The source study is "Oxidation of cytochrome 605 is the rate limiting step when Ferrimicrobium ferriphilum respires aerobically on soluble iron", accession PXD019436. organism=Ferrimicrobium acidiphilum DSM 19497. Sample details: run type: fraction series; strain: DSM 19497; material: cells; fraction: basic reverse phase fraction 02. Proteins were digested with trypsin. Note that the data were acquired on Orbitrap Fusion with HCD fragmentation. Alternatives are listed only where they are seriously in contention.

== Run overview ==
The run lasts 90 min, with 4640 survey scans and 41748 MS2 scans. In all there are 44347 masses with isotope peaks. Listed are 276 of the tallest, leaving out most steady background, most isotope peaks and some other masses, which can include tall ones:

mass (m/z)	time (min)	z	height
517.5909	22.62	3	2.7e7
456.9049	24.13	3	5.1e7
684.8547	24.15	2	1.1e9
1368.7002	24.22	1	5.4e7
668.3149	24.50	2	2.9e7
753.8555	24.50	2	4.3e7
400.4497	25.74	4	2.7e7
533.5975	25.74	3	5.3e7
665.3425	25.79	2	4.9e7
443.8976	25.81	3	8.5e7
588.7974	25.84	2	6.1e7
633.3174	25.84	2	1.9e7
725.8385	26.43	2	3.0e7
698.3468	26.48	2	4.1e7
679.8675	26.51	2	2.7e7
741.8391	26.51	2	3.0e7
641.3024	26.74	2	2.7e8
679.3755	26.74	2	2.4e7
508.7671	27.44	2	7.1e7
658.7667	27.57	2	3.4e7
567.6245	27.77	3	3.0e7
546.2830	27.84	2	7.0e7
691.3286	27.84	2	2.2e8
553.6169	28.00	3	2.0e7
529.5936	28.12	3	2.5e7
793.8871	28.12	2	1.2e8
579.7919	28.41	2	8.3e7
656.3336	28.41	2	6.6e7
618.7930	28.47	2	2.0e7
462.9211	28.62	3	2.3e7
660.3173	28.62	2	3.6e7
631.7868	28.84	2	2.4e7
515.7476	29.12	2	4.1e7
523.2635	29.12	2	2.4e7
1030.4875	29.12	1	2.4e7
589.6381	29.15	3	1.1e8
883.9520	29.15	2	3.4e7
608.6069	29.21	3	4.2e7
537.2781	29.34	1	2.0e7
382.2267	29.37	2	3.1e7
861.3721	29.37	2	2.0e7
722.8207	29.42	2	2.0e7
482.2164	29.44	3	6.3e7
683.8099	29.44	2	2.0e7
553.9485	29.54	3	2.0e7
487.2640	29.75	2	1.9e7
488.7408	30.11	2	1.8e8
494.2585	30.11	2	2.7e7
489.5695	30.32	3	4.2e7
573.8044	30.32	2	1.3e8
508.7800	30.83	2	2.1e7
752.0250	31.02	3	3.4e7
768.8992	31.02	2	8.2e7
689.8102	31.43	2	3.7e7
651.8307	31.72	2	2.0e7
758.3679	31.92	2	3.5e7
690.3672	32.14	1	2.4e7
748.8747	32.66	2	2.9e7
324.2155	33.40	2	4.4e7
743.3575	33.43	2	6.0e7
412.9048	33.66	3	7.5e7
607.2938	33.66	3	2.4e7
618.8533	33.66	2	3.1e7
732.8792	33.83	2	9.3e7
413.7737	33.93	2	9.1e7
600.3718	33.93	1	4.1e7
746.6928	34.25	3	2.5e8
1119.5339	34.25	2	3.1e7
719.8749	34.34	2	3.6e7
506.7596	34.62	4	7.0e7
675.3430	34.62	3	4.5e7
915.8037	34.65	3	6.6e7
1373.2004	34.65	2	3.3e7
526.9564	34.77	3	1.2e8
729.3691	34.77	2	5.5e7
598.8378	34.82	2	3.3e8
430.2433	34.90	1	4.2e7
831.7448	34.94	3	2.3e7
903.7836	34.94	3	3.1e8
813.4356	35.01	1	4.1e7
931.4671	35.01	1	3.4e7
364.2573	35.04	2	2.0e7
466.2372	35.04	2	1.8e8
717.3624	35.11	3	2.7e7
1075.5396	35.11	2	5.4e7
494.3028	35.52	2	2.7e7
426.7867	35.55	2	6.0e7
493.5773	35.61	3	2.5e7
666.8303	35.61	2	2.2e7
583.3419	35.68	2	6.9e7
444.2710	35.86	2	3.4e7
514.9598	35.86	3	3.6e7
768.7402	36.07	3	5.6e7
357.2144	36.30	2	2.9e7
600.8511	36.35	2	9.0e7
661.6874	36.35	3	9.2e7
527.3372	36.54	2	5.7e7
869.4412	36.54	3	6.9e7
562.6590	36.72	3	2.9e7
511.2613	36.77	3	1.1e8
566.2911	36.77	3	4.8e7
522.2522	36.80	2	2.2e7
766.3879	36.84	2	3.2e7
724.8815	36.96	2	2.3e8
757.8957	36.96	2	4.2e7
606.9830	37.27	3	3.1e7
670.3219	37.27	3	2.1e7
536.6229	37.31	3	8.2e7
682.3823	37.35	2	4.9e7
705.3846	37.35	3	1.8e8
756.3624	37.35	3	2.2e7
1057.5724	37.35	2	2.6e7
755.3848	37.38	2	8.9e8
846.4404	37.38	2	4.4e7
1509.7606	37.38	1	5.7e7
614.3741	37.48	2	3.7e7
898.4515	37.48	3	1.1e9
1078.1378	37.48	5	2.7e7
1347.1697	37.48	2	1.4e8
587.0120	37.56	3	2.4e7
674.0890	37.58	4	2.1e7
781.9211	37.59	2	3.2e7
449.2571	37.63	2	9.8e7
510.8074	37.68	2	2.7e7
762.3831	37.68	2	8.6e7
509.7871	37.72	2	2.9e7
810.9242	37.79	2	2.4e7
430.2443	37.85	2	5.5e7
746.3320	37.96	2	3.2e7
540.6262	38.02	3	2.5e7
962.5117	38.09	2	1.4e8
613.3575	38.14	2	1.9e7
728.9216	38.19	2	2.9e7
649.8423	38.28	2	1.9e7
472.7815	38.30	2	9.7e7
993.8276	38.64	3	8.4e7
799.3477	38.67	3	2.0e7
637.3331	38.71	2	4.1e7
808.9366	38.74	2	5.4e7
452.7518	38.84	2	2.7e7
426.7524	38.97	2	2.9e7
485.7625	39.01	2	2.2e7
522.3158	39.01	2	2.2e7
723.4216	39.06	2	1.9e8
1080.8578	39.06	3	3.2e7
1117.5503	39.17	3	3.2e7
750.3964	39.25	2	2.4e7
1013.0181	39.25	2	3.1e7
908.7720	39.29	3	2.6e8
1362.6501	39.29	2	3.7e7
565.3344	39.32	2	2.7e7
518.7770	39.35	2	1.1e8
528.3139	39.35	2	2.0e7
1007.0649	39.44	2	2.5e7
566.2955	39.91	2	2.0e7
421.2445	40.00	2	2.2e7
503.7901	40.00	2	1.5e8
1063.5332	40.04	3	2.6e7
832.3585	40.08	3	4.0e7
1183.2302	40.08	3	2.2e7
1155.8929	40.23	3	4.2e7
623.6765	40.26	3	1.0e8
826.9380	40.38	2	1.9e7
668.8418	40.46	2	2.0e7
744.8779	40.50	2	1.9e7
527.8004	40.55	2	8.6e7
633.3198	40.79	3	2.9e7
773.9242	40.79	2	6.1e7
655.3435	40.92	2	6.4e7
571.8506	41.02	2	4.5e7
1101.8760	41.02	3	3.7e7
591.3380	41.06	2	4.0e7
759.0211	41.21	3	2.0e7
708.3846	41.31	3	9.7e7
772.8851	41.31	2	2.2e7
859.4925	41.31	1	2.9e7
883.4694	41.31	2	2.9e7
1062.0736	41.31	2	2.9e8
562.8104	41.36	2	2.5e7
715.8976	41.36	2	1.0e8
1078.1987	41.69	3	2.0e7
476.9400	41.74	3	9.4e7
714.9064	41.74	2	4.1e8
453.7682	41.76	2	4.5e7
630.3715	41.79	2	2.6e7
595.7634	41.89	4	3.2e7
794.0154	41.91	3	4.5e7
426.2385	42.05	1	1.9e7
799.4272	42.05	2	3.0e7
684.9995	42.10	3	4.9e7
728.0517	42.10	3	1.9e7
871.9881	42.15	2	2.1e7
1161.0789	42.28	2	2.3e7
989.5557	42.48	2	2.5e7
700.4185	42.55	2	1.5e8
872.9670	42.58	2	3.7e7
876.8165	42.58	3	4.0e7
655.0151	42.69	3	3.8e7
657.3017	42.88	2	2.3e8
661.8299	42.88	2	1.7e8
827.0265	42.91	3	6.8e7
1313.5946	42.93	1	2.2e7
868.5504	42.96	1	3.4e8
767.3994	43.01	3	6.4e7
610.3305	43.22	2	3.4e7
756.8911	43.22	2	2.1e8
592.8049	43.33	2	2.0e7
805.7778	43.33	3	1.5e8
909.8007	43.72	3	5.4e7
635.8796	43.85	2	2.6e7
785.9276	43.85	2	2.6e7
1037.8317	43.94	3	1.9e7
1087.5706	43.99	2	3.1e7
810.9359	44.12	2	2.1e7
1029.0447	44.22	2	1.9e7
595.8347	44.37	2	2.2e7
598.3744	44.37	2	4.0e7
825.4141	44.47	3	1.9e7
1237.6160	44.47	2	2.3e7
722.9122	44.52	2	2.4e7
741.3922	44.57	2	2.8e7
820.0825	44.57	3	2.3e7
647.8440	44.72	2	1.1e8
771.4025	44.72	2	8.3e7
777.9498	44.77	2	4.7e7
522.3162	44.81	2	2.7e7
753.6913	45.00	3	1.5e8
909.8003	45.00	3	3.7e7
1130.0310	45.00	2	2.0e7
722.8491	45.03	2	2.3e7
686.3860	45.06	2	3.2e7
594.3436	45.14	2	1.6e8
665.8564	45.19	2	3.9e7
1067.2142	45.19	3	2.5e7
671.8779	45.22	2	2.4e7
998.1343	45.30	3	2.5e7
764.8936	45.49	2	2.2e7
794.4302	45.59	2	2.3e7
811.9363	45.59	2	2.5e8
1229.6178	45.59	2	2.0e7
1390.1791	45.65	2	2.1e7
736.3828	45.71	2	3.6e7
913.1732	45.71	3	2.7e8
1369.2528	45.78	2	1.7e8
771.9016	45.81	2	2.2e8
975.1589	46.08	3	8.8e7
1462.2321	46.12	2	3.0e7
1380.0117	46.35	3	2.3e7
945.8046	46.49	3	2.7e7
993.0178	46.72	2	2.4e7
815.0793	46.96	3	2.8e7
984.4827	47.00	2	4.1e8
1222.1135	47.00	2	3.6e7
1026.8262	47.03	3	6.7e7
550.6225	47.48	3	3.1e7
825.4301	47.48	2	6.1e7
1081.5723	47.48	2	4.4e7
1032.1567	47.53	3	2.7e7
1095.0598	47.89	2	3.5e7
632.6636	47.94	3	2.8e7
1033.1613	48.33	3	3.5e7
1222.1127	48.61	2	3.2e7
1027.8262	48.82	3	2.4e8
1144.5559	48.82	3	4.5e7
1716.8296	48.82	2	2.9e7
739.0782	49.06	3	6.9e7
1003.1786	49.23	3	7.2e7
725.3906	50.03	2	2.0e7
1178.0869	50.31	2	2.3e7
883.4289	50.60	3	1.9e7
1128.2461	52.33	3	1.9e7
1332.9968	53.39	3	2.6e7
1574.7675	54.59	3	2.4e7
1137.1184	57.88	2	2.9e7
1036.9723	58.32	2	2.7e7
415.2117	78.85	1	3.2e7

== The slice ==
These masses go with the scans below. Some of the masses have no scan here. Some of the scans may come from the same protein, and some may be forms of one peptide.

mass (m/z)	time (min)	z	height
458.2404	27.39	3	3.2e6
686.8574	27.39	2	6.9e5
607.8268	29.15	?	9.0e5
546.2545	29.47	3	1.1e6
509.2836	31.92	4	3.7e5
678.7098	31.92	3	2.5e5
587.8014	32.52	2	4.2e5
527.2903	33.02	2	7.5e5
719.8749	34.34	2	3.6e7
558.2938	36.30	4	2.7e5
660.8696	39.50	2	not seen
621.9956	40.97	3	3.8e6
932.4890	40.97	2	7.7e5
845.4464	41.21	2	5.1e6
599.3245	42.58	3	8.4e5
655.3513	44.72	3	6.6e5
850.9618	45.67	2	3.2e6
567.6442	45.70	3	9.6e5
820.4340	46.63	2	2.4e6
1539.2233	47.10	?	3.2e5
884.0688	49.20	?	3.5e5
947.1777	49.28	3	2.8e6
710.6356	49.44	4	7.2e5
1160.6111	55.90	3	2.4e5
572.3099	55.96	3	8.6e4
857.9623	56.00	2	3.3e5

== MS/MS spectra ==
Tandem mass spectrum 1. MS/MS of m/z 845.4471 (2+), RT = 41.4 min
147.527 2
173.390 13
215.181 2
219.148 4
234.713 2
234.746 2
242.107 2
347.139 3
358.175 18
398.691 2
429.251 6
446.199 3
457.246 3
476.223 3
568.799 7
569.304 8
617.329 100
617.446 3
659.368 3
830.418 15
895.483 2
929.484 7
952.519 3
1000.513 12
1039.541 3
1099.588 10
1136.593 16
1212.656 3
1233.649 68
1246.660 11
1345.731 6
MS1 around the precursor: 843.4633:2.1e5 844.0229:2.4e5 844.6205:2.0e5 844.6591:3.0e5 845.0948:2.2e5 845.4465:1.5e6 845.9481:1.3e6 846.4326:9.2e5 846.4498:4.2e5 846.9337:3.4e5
Fragment matches: no ion series assigned
Possible sequences: no peptide assigned

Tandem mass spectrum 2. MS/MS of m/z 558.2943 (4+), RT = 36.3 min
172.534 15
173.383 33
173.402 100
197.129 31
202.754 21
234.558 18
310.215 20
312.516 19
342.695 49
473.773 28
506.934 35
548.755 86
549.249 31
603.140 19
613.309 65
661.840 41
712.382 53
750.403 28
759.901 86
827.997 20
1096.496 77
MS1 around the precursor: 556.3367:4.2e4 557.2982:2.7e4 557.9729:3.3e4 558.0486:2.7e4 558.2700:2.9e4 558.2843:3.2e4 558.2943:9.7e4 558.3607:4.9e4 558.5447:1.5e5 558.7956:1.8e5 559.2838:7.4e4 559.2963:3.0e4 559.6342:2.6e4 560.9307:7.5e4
Fragment matches:
y10: 1096.496
y10^2+: 548.755
y12^2+ +LL: 661.840
y14^2+ +PV: 759.901
y14^3+: 506.934
b5: 613.309
b6 +V: 712.382
VP internal: 197.129
PVL internal: 310.215
Possible sequences:
- TVHQFVPVLLPHDAVGNC[+57.0215]AR [60%]
- other [40%]

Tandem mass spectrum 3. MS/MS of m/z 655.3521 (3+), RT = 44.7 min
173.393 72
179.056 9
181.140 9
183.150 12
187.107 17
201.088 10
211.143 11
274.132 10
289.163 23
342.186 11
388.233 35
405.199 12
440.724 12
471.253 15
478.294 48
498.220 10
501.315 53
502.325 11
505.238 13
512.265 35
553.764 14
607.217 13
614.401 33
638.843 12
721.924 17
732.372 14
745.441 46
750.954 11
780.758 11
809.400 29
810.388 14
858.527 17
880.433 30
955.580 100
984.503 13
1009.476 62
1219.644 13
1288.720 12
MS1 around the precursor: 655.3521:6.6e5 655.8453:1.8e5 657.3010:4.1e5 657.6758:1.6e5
Fragment matches:
y3 +GGR: 289.163
y4 +V: 388.233
y5 +I: 501.315
y6 +L: 614.401
y7 +M: 745.441
y8 +L: 858.527
y9 +P: 955.580
y9^2+: 478.294
b5: 512.265
b8 +PAE: 809.400
b8^2+: 405.199
b9 +A: 880.433
b9^2+: 440.724
b10 +E: 1009.476
b10^2+: 505.238
b11^2+ +P: 553.764
b14^2+ +LML: 732.372
PL-28 internal: 183.150
AE internal: 201.088
PL internal: 211.143
PLM internal: 342.186
PAEAE internal: 498.220
Possible sequences:
- FAHGVPAEAEPLMLIVGGR [99%]

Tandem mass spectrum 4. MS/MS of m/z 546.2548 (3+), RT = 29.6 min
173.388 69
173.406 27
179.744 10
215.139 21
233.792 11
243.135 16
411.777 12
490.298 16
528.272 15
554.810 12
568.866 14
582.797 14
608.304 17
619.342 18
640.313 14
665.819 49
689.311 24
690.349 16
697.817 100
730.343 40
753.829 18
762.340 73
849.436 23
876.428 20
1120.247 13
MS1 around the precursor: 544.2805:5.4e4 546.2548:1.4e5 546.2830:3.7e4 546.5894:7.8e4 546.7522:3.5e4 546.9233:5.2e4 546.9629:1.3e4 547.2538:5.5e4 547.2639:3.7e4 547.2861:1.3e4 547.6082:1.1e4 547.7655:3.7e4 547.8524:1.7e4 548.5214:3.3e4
Fragment matches:
y9^2+: 582.797
y10^2+ +D: 640.313
y11^2+ +D: 697.817
y12^2+ +E: 762.340
b2 +IE: 243.135
y10-64^2+: 608.304
y11-64^2+: 665.819
y11-17^2+: 689.311
y12-64^2+: 730.343
y12-17^2+: 753.829
a2: 215.139
Possible sequences:
- IEDDDLEDLRTM[+15.9949]R [90%]

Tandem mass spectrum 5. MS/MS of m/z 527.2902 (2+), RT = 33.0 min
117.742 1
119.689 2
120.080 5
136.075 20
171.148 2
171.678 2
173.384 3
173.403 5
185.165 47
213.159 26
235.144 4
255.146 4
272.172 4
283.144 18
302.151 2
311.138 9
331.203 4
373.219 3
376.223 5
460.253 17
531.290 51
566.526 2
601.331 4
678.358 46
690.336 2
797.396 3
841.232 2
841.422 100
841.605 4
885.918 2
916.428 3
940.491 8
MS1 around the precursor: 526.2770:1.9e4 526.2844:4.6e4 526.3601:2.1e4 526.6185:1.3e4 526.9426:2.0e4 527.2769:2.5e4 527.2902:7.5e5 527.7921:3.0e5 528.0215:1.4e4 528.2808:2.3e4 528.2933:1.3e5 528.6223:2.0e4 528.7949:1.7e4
Fragment matches: no ion series assigned
Possible sequences: unassigned

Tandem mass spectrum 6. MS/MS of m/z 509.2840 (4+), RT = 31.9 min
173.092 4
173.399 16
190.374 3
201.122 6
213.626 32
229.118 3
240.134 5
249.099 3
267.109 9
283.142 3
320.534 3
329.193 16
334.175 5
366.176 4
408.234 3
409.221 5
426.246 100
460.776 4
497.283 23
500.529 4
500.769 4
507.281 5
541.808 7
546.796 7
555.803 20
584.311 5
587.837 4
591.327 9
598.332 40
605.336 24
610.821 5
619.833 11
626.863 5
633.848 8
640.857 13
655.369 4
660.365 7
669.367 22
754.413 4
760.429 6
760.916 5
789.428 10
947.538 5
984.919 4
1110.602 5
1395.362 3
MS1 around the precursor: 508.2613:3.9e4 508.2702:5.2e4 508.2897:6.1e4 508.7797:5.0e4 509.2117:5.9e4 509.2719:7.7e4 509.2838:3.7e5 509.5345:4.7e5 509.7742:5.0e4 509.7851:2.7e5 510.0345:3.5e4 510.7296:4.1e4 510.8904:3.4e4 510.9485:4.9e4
Fragment matches:
y3 +PGR: 329.193
y4 +P: 426.246
y4^2+: 213.626
y5 +A: 497.283
y6 +T: 598.332
y8 +GV: 754.413
b2 +EH: 267.109
b3 +V: 366.176
b9: 947.538
b10 +Y: 1110.602
b10^2+: 555.803
b11^2+ +V: 605.336
b12^2+ +A: 640.857
b13^2+ +G: 669.367
y4-18: 408.234
y4-17: 409.221
b2-18: 249.099
b10-18^2+: 546.796
b13-18^2+: 660.365
b15-18^2+: 760.429
b15-17^2+: 760.916
TA internal: 173.092
VT internal: 201.122
VAY internal: 334.175
Possible sequences:
- EHVSKPVVAYVAGVTAPPGR [99%]

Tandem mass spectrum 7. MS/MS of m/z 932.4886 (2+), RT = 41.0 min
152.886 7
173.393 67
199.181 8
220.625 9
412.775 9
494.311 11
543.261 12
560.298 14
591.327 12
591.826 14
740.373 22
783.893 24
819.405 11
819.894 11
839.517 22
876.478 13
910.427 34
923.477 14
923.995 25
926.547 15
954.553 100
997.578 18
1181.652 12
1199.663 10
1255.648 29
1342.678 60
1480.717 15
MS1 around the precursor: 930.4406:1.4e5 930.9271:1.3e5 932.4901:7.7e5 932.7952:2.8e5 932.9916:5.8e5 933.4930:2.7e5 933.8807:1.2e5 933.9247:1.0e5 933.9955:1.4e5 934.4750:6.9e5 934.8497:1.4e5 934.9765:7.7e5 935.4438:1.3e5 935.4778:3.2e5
Fragment matches:
y4: 560.298
y8: 954.553
y11 +DAD: 1255.648
y12 +S: 1342.678
y13^2+ +H: 740.373
y14^2+ +S: 783.893
y15^2+ +A: 819.405
b9: 910.427
b6-18: 591.327
a2: 199.181
prec-18^2+: 923.477
Possible sequences:
- LLASHSDADPLALWAQR [90%]

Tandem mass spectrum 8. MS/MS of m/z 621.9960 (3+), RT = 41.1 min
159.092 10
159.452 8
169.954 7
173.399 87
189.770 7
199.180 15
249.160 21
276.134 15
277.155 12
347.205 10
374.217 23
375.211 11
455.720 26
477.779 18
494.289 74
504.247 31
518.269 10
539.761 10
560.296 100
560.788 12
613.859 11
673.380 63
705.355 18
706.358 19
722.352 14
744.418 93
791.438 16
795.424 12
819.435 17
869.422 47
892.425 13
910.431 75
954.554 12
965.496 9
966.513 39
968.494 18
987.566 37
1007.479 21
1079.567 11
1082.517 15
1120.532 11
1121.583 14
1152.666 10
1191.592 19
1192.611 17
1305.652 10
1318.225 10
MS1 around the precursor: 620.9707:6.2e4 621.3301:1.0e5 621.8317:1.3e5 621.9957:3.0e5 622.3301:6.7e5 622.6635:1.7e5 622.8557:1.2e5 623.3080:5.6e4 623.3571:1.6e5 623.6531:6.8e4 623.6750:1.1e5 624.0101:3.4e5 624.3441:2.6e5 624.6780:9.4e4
Same neutral mass as scan 7, at another charge and at about the same time. Recurring here: that scan's b9, y4 and y8.
Fragment matches:
y3 +AQR: 374.217
y4 +W: 560.296
y5 +L: 673.380
y6 +A: 744.418
y8 +PL: 954.554
y8^2+: 477.779
b9: 910.431
b9^2+: 455.720
b10 +P: 1007.479
b10^2+: 504.247
b11^2+ +L: 560.788
b12 +A: 1191.592
b7-18: 706.358
b9-18: 892.425
a2: 199.180
imm. W: 159.092
Possible sequences:
- LLASHSDADPLALWAQR [90%]

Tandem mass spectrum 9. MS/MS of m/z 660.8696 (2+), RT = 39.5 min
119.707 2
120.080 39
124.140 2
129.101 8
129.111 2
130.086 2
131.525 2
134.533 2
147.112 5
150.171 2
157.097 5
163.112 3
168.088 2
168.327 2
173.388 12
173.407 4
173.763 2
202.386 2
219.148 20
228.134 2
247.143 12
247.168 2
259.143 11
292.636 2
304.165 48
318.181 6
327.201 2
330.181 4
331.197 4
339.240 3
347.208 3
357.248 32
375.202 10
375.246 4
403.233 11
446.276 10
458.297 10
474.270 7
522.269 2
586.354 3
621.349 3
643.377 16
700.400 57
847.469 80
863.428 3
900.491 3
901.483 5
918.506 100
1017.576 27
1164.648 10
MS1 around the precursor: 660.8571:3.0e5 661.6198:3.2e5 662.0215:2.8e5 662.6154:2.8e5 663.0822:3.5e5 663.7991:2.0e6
Fragment matches:
y1 +K: 147.112
y3 +PL: 357.248
y4 +T: 458.297
y5 +Q: 586.354
y6 +G: 643.377
y7 +G: 700.400
y8 +F: 847.469
y9 +A: 918.506
y10 +V: 1017.576
y11 +F: 1164.648
b2 +GV: 157.097
b3 +F: 304.165
b4 +V: 403.233
b5 +A: 474.270
b9: 863.428
y1-17: 130.086
y3-18: 339.240
y9-18: 900.491
y9-17: 901.483
a2: 129.101
a5: 446.276
VF-28 internal: 219.148
VF internal: 247.143
FVA internal: 318.181
VAFG internal: 375.202
imm. F: 120.080
Possible sequences:
- GVFVAFGGQTPLK [99%]

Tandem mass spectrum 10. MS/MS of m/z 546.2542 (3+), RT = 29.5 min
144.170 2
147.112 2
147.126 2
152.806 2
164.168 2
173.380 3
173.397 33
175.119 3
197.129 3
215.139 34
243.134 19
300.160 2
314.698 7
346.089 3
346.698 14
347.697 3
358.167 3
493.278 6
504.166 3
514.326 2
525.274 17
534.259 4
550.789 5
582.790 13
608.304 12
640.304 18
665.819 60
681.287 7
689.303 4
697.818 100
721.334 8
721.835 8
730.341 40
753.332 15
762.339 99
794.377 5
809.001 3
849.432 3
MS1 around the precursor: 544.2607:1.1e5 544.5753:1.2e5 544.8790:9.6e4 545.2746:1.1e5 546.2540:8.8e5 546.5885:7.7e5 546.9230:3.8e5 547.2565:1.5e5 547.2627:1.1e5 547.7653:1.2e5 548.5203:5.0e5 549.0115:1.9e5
Same precursor as scan 4 and at about the same time. Recurring here: scan 4's b2, y9^2+, y10^2+, y11^2+ and y12^2+.
Fragment matches:
y1 +R: 175.119
y5^2+: 346.698
y8^2+ +LED: 525.274
y9^2+ +D: 582.790
y10^2+ +D: 640.304
y11^2+ +D: 697.818
y12^2+ +E: 762.339
b2 +IE: 243.134
b3 +D: 358.167
y5-64^2+: 314.698
y8-64^2+: 493.278
y9-64^2+: 550.789
y10-64^2+: 608.304
y11-64^2+: 665.819
y11-17^2+: 689.303
y12-64^2+: 730.341
y12-18^2+: 753.332
a2: 215.139
DDD internal: 346.089
Possible sequences:
- IEDDDLEDLRTM[+15.9949]R [99%]

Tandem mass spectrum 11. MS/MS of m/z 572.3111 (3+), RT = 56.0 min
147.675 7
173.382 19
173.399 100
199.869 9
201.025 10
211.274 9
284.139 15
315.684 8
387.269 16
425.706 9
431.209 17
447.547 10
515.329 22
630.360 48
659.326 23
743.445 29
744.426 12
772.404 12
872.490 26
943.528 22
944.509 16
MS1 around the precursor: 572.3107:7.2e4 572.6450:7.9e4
Fragment matches:
y3 +IVR: 387.269
y4 +Q: 515.329
y5 +D: 630.360
y5^2+: 315.684
y6 +I: 743.445
y7 +E: 872.490
y8 +A: 943.528
b5: 659.326
b6 +L: 772.404
PW internal: 284.139
PWF internal: 431.209
Possible sequences:
- IDPWFLAEIDQIVR [99%]

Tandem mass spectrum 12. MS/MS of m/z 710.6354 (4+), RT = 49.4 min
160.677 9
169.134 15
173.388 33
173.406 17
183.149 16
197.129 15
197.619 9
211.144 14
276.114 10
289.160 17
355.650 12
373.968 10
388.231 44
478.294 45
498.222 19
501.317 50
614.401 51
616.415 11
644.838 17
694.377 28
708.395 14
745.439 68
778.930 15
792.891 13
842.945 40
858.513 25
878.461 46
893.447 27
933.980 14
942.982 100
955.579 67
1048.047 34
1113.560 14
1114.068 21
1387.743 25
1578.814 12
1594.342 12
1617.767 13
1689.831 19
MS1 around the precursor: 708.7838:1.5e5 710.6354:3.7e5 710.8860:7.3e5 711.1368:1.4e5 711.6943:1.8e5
Against scan 3, this peptide measures about 875.48 Da heavier. Shared peaks include scan 3's y3, y4, y5, y6, y7, y9 and y9^2+. Moved by the same mass, divided by the ion's charge: that scan's b5 to 1387.743 (b14 here), b8^2+ to 842.945 (b17^2+ here), b9^2+ to 878.461 (b18^2+ here), b10^2+ to 942.982 (b19^2+ here).
Fragment matches:
y3 +GGR: 289.160
y4 +V: 388.231
y5 +I: 501.317
y6 +L: 614.401
y7 +M: 745.439
y9 +PL: 955.579
y9^2+: 478.294
b2 +VP: 197.129
b7: 708.395
b13^2+: 644.838
b14 +V: 1387.743
b14^2+: 694.377
b17^2+ +PAE: 842.945
b18^2+ +A: 878.461
b19^2+ +E: 942.982
b21^2+ +PL: 1048.047
b22^2+ +M: 1113.560
b19-18^2+: 933.980
a2: 169.134
PL-28 internal: 183.149
PL internal: 211.144
PAEAE internal: 498.222
b22^2+ isotope: 1114.068
Possible sequences:
- VPPTLEAPAFAHGVPAEAEPLMLIVGGR [90%]

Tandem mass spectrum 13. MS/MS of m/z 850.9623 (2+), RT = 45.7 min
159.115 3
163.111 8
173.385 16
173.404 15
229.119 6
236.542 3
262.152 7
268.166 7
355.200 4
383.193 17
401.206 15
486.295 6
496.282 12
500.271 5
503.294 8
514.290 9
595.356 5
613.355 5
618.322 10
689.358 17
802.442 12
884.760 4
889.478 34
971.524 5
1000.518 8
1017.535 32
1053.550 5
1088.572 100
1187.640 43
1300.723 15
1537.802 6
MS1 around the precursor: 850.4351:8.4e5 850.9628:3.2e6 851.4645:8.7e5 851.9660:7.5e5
Fragment matches:
y2 +SR: 262.152
y4 +QI: 503.294
y5 +D: 618.322
y6 +A: 689.358
y7 +I: 802.442
y8 +S: 889.478
y9 +Q: 1017.535
y10 +A: 1088.572
y11 +V: 1187.640
y12 +L: 1300.723
b2 +LD: 229.119
b4 +AT: 401.206
b5 +L: 514.290
b6 +V: 613.355
y9-17: 1000.518
y9-18^2+: 500.271
b4-18: 383.193
b5-18: 496.282
a5: 486.295
Possible sequences:
- LDATLVAQSIADQISR [99%]

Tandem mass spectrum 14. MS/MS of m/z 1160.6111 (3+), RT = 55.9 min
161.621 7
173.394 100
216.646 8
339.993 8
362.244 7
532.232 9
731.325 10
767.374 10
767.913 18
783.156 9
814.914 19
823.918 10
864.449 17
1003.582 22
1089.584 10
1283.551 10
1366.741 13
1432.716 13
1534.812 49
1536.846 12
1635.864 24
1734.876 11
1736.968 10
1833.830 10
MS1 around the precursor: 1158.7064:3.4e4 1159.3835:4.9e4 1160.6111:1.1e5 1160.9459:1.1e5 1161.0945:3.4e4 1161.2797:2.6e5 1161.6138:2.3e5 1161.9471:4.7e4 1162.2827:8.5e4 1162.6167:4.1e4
Fragment matches:
y9: 1003.582
y12 +SFE: 1366.741
y14 +PA: 1534.812
y14^2+: 767.913
y15 +T: 1635.864
b10: 1089.584
Possible sequences:
- LALGYTLDEINNDITVVTPASFEPALDYVVVK [60%]
- other [40%]

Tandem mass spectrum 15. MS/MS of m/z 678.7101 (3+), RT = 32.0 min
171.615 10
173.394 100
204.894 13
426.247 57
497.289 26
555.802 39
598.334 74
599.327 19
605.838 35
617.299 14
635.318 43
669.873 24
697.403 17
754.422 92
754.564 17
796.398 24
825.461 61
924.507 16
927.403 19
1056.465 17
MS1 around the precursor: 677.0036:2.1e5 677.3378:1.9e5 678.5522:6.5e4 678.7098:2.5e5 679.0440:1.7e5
The same neutral mass as scan 6, at another charge and at about the same time. The peaks in common include that scan's b10^2+, y4, y5, y6 and y8.
Fragment matches:
y4: 426.247
y5 +A: 497.289
y6 +T: 598.334
y7 +V: 697.403
y8 +G: 754.422
y9 +A: 825.461
b10^2+: 555.802
Possible sequences:
- EHVSKPVVAYVAGVTAPPGR [90%]

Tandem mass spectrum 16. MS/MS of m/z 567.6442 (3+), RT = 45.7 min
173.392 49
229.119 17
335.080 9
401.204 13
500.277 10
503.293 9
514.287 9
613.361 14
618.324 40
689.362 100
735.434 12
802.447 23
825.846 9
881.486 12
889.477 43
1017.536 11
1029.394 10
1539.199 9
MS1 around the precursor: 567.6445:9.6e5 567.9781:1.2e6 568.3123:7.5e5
The same neutral mass as scan 13, at another charge and at about the same time. Shared peaks include that scan's b5, b6, y4, y5, y6, y7, y8 and y9.
Fragment matches:
y4: 503.293
y5 +D: 618.324
y6 +A: 689.362
y7 +I: 802.447
y8 +S: 889.477
y9 +Q: 1017.536
b2 +LD: 229.119
b4 +AT: 401.204
b5 +L: 514.287
b6 +V: 613.361
b9-18: 881.486
Possible sequences:
- LDATLVAQSIADQISR [99%]

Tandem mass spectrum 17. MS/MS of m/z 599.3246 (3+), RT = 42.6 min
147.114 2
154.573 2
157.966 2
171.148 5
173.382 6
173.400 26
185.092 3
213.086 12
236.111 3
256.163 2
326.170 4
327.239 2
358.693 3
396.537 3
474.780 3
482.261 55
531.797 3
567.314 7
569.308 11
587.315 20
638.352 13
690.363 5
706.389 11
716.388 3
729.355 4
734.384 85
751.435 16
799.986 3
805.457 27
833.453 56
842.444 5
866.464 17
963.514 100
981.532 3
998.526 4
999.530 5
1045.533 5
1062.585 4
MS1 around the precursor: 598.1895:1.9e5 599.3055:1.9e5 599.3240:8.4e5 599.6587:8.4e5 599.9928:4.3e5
Fragment matches:
y1 +K: 147.114
y5: 567.314
y6 +A: 638.352
y7 +L: 751.435
y8 +D: 866.464
y9 +P: 963.514
y9^2+: 482.261
y10 +V: 1062.585
y10^2+: 531.797
b5: 587.315
b6 +F: 734.384
b7 +V: 833.453
b9 +PD: 1045.533
b5-18: 569.308
b6-18^2+: 358.693
b13-18^2+: 706.389
a7: 805.457
PD-28 internal: 185.092
PD internal: 213.086
PDL internal: 326.170
Possible sequences:
- RSLETFVPDLASLGYK [99%]

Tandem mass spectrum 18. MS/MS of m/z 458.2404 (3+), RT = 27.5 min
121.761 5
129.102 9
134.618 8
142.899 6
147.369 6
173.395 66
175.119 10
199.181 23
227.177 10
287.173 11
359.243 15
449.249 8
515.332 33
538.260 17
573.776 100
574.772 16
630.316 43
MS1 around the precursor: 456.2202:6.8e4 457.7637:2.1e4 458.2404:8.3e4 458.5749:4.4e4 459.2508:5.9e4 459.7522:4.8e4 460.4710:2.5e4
Fragment matches:
y1 +R: 175.119
y4^2+ +IER: 287.173
y8^2+: 538.260
y9^2+ +A: 573.776
y10^2+ +L: 630.316
b2 +LL: 227.177
a2: 199.181
Possible sequences:
- LLAEEEDIERR [99%]

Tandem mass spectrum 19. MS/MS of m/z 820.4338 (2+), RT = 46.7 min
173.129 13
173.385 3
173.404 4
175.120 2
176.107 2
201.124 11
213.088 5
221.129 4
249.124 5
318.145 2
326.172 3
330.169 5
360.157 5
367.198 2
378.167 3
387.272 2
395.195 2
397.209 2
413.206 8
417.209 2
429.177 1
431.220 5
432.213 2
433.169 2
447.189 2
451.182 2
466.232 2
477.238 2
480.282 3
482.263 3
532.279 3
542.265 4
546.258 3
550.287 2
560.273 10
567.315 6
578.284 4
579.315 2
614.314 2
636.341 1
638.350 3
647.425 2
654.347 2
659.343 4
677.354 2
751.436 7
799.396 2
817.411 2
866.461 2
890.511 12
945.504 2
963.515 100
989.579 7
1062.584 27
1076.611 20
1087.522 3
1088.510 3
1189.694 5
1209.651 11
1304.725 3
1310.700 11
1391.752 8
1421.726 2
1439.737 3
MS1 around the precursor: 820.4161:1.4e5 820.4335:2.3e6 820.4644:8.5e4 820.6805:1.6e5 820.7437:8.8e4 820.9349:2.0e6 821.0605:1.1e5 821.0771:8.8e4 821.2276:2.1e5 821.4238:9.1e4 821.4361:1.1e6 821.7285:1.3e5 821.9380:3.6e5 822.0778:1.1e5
Compared with scan 17, the neutral mass is about 156.10 Da lighter. Recurring here: that scan's y5, y6, y7, y8, y9, y9^2+ and y10. Shifted by that mass: scan 17's b6 to 578.284 (b5 here), b7 to 677.354 (b6 here).
Fragment matches:
y3 +GYK: 367.198
y4 +L: 480.282
y5 +S: 567.315
y6 +A: 638.350
y7 +L: 751.436
y8 +D: 866.461
y9 +P: 963.515
y9^2+: 482.263
y10 +V: 1062.584
y11 +F: 1209.651
y12 +T: 1310.700
y13 +E: 1439.737
b2 +SL: 201.124
b3 +E: 330.169
b5 +TF: 578.284
b6 +V: 677.354
y5-17: 550.287
y9-18: 945.504
y13-18: 1421.726
b4-18: 413.206
b5-18: 560.273
b6-18: 659.343
a2: 173.129
PD internal: 213.088
TF-28 internal: 221.129
TF internal: 249.124
PDL internal: 326.172
ETF-18 internal: 360.157
ETF internal: 378.167
PDLA internal: 397.209
ETFV internal: 477.238
Possible sequences:
- SLETFVPDLASLGYK [99%]

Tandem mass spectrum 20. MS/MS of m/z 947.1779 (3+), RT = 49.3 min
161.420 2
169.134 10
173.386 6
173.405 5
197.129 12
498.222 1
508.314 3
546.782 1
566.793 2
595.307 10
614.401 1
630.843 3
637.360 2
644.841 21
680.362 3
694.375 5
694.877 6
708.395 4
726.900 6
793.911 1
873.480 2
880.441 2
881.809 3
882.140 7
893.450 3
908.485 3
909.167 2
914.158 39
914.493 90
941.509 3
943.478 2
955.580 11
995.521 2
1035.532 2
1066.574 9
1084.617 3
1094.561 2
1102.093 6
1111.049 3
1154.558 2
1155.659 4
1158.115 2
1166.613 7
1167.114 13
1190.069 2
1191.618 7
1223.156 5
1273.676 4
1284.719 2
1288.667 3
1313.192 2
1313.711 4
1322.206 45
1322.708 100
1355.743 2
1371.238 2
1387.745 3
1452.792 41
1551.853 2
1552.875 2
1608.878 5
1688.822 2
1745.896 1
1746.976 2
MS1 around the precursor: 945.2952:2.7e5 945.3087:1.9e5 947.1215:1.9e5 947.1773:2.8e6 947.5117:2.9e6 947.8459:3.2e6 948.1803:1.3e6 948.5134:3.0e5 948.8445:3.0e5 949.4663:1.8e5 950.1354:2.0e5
The same neutral mass as scan 12, at another charge and at about the same time. Recurring here: that scan's b2, b7, b13^2+, b14, b14^2+, y6 and y9.
Fragment matches:
y6: 614.401
y9 +PLM: 955.580
y10 +E: 1084.617
y11 +A: 1155.659
y13 +AE: 1355.743
y14 +P: 1452.792
y14^2+: 726.900
y15 +V: 1551.853
y16 +G: 1608.878
y17^2+ +H: 873.480
y21^2+: 1066.574
y22^2+ +A: 1102.093
y23^2+ +E: 1166.613
y24^2+ +L: 1223.156
y25^2+ +T: 1273.676
y26^2+ +P: 1322.206
y26^3+: 881.809
y27^3+ +P: 914.158
b2 +VP: 197.129
b5 +PTL: 508.314
b6 +E: 637.360
b7 +A: 708.395
b13: 1288.667
b13^2+: 644.841
b14 +V: 1387.745
b14^2+: 694.375
y26-18^2+: 1313.192
a2: 169.134
prec-17^3+: 941.509
PAEAE internal: 498.222
b14^2+ isotope: 694.877
y26^3+ isotope: 882.140
y27^3+ isotope: 914.493
y23^2+ isotope: 1167.114
y26^2+ isotope: 1322.708
Possible sequences:
- VPPTLEAPAFAHGVPAEAEPLMLIVGGR [99%]

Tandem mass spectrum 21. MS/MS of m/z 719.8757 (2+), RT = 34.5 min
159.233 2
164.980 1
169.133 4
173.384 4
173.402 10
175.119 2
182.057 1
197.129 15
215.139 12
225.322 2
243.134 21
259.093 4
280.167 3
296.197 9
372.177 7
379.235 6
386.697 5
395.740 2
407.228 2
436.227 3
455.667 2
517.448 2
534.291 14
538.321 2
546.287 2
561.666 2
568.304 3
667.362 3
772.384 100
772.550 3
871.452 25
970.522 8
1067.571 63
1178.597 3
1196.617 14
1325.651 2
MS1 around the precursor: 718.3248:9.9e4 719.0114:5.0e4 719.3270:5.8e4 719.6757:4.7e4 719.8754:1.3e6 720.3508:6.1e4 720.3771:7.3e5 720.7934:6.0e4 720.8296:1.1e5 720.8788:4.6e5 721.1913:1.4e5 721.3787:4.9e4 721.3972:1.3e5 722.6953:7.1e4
Fragment matches:
y1 +R: 175.119
y4 +ELE: 546.287
y6 +PE: 772.384
y6^2+: 386.697
y7 +V: 871.452
y7^2+: 436.227
y8 +V: 970.522
y9 +P: 1067.571
y9^2+: 534.291
y10 +E: 1196.617
y11 +E: 1325.651
b2 +IE: 243.134
b3 +E: 372.177
b5 +PV: 568.304
b6 +V: 667.362
y10-18: 1178.597
a2: 215.139
PV-28 internal: 169.133
PV internal: 197.129
EE internal: 259.093
PVV internal: 296.197
Possible sequences:
- IEEPVVPEELER [99%]

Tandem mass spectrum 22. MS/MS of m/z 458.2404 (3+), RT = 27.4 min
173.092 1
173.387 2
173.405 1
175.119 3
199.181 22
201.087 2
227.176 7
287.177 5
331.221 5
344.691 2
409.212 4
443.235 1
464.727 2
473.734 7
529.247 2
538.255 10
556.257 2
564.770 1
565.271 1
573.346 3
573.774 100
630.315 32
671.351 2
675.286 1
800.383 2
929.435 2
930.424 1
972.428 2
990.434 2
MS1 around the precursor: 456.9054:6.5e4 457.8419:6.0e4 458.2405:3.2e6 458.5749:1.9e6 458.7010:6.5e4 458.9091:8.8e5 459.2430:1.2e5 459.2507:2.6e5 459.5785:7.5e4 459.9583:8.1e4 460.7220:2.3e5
Same precursor as scan 18 and at about the same time. Shared peaks include that scan's b2, y1, y4^2+, y8^2+, y9^2+ and y10^2+.
Fragment matches:
y1 +R: 175.119
y2 +R: 331.221
y4 +IE: 573.346
y4^2+: 287.177
y5^2+ +D: 344.691
y6^2+ +E: 409.212
y7^2+ +E: 473.734
y8^2+ +E: 538.255
y9^2+ +A: 573.774
y10^2+ +L: 630.315
b2 +LL: 227.176
y3-17: 443.235
y5-17: 671.351
y7-17: 929.435
y7-18^2+: 464.727
y8-18^2+: 529.247
y9-18^2+: 564.770
a2: 199.181
AE-28 internal: 173.092
AE internal: 201.087
y9-18^2+ isotope: 565.271
Possible sequences:
- LLAEEEDIERR [99%]

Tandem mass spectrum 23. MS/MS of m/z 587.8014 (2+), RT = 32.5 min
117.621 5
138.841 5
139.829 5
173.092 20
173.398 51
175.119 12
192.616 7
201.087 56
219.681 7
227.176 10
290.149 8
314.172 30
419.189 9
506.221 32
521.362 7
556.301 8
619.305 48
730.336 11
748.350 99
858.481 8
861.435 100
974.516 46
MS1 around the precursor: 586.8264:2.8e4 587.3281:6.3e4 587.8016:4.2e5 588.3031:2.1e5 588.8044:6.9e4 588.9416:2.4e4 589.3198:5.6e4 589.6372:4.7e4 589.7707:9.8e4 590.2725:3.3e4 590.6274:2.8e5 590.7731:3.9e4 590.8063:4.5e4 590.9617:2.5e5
Fragment matches:
y1 +R: 175.119
y2 +D: 290.149
y3 +E: 419.189
y4 +S: 506.221
y5 +I: 619.305
y6 +E: 748.350
y7 +L: 861.435
y8 +I: 974.516
b2 +AE: 201.087
b3 +I: 314.172
b5 +LE: 556.301
y6-18: 730.336
a2: 173.092
IL internal: 227.176
Possible sequences:
- AEILEISEDR [99%]

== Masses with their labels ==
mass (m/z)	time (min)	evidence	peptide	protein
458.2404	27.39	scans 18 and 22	LLAEEEDIERR	rpsC
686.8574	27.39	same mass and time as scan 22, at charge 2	LLAEEEDIERR	rpsC
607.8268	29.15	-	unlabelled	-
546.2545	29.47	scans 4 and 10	IEDDDLEDLRTM[+15.9949]R	acpP1
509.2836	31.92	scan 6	EHVSKPVVAYVAGVTAPPGR	sucD
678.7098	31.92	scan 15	EHVSKPVVAYVAGVTAPPGR	sucD
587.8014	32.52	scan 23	AEILEISEDR	acpP1
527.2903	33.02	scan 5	unlabelled	-
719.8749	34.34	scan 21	IEEPVVPEELER	rpsC
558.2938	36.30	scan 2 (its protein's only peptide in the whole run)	TVHQFVPVLLPHDAVGNC[+57.0215]AR (uncertain)	pimB2, if the peptide is right (rests on one peptide)
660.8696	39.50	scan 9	GVFVAFGGQTPLK	carB
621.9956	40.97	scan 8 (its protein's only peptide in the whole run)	LLASHSDADPLALWAQR	Putative transporter (A0A0D8FS83) (rests on one peptide)
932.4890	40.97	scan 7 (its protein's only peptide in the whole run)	LLASHSDADPLALWAQR	Putative transporter (A0A0D8FS83) (rests on one peptide)
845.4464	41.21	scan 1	unlabelled	-
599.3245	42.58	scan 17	RSLETFVPDLASLGYK	carB
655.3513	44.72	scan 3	FAHGVPAEAEPLMLIVGGR	ddl
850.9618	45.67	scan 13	LDATLVAQSIADQISR	rpsC
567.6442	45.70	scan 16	LDATLVAQSIADQISR	rpsC
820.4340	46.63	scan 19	SLETFVPDLASLGYK	carB
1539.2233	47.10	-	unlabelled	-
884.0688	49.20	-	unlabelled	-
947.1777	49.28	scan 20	VPPTLEAPAFAHGVPAEAEPLMLIVGGR	ddl
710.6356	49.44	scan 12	VPPTLEAPAFAHGVPAEAEPLMLIVGGR	ddl
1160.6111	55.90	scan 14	LALGYTLDEINNDITVVTPASFEPALDYVVVK (uncertain)	carB, if the peptide is right
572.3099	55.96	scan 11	IDPWFLAEIDQIVR	carB
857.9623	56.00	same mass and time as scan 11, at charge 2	IDPWFLAEIDQIVR	carB

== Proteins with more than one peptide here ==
- Scans 3, 12 and 20: 2 peptides of D-alanine--D-alanine ligase (ddl, A0A0D8FRK4). These scans cover residues 51-78 of its 369 residues.
- Scans 4, 10 and 23: 2 peptides of Acyl carrier protein (acpP1, A0A0D8FWQ1). These scans cover residues 19-28 and 66-78 of its 92 residues.
- Scans 9, 11, 17 and 19: 4 peptides of Carbamoyl phosphate synthase large chain (carB, A0A0D8FSU5). These scans cover residues 461-474, 477-492 and 645-657 of its 1100 residues. Scan 14 may belong here too.
- Scans 13, 16, 18, 21 and 22: 3 peptides of Small ribosomal subunit protein uS3 (rpsC, A0A0D8FWT4). These scans cover residues 111-126 and 256-278 of its 294 residues.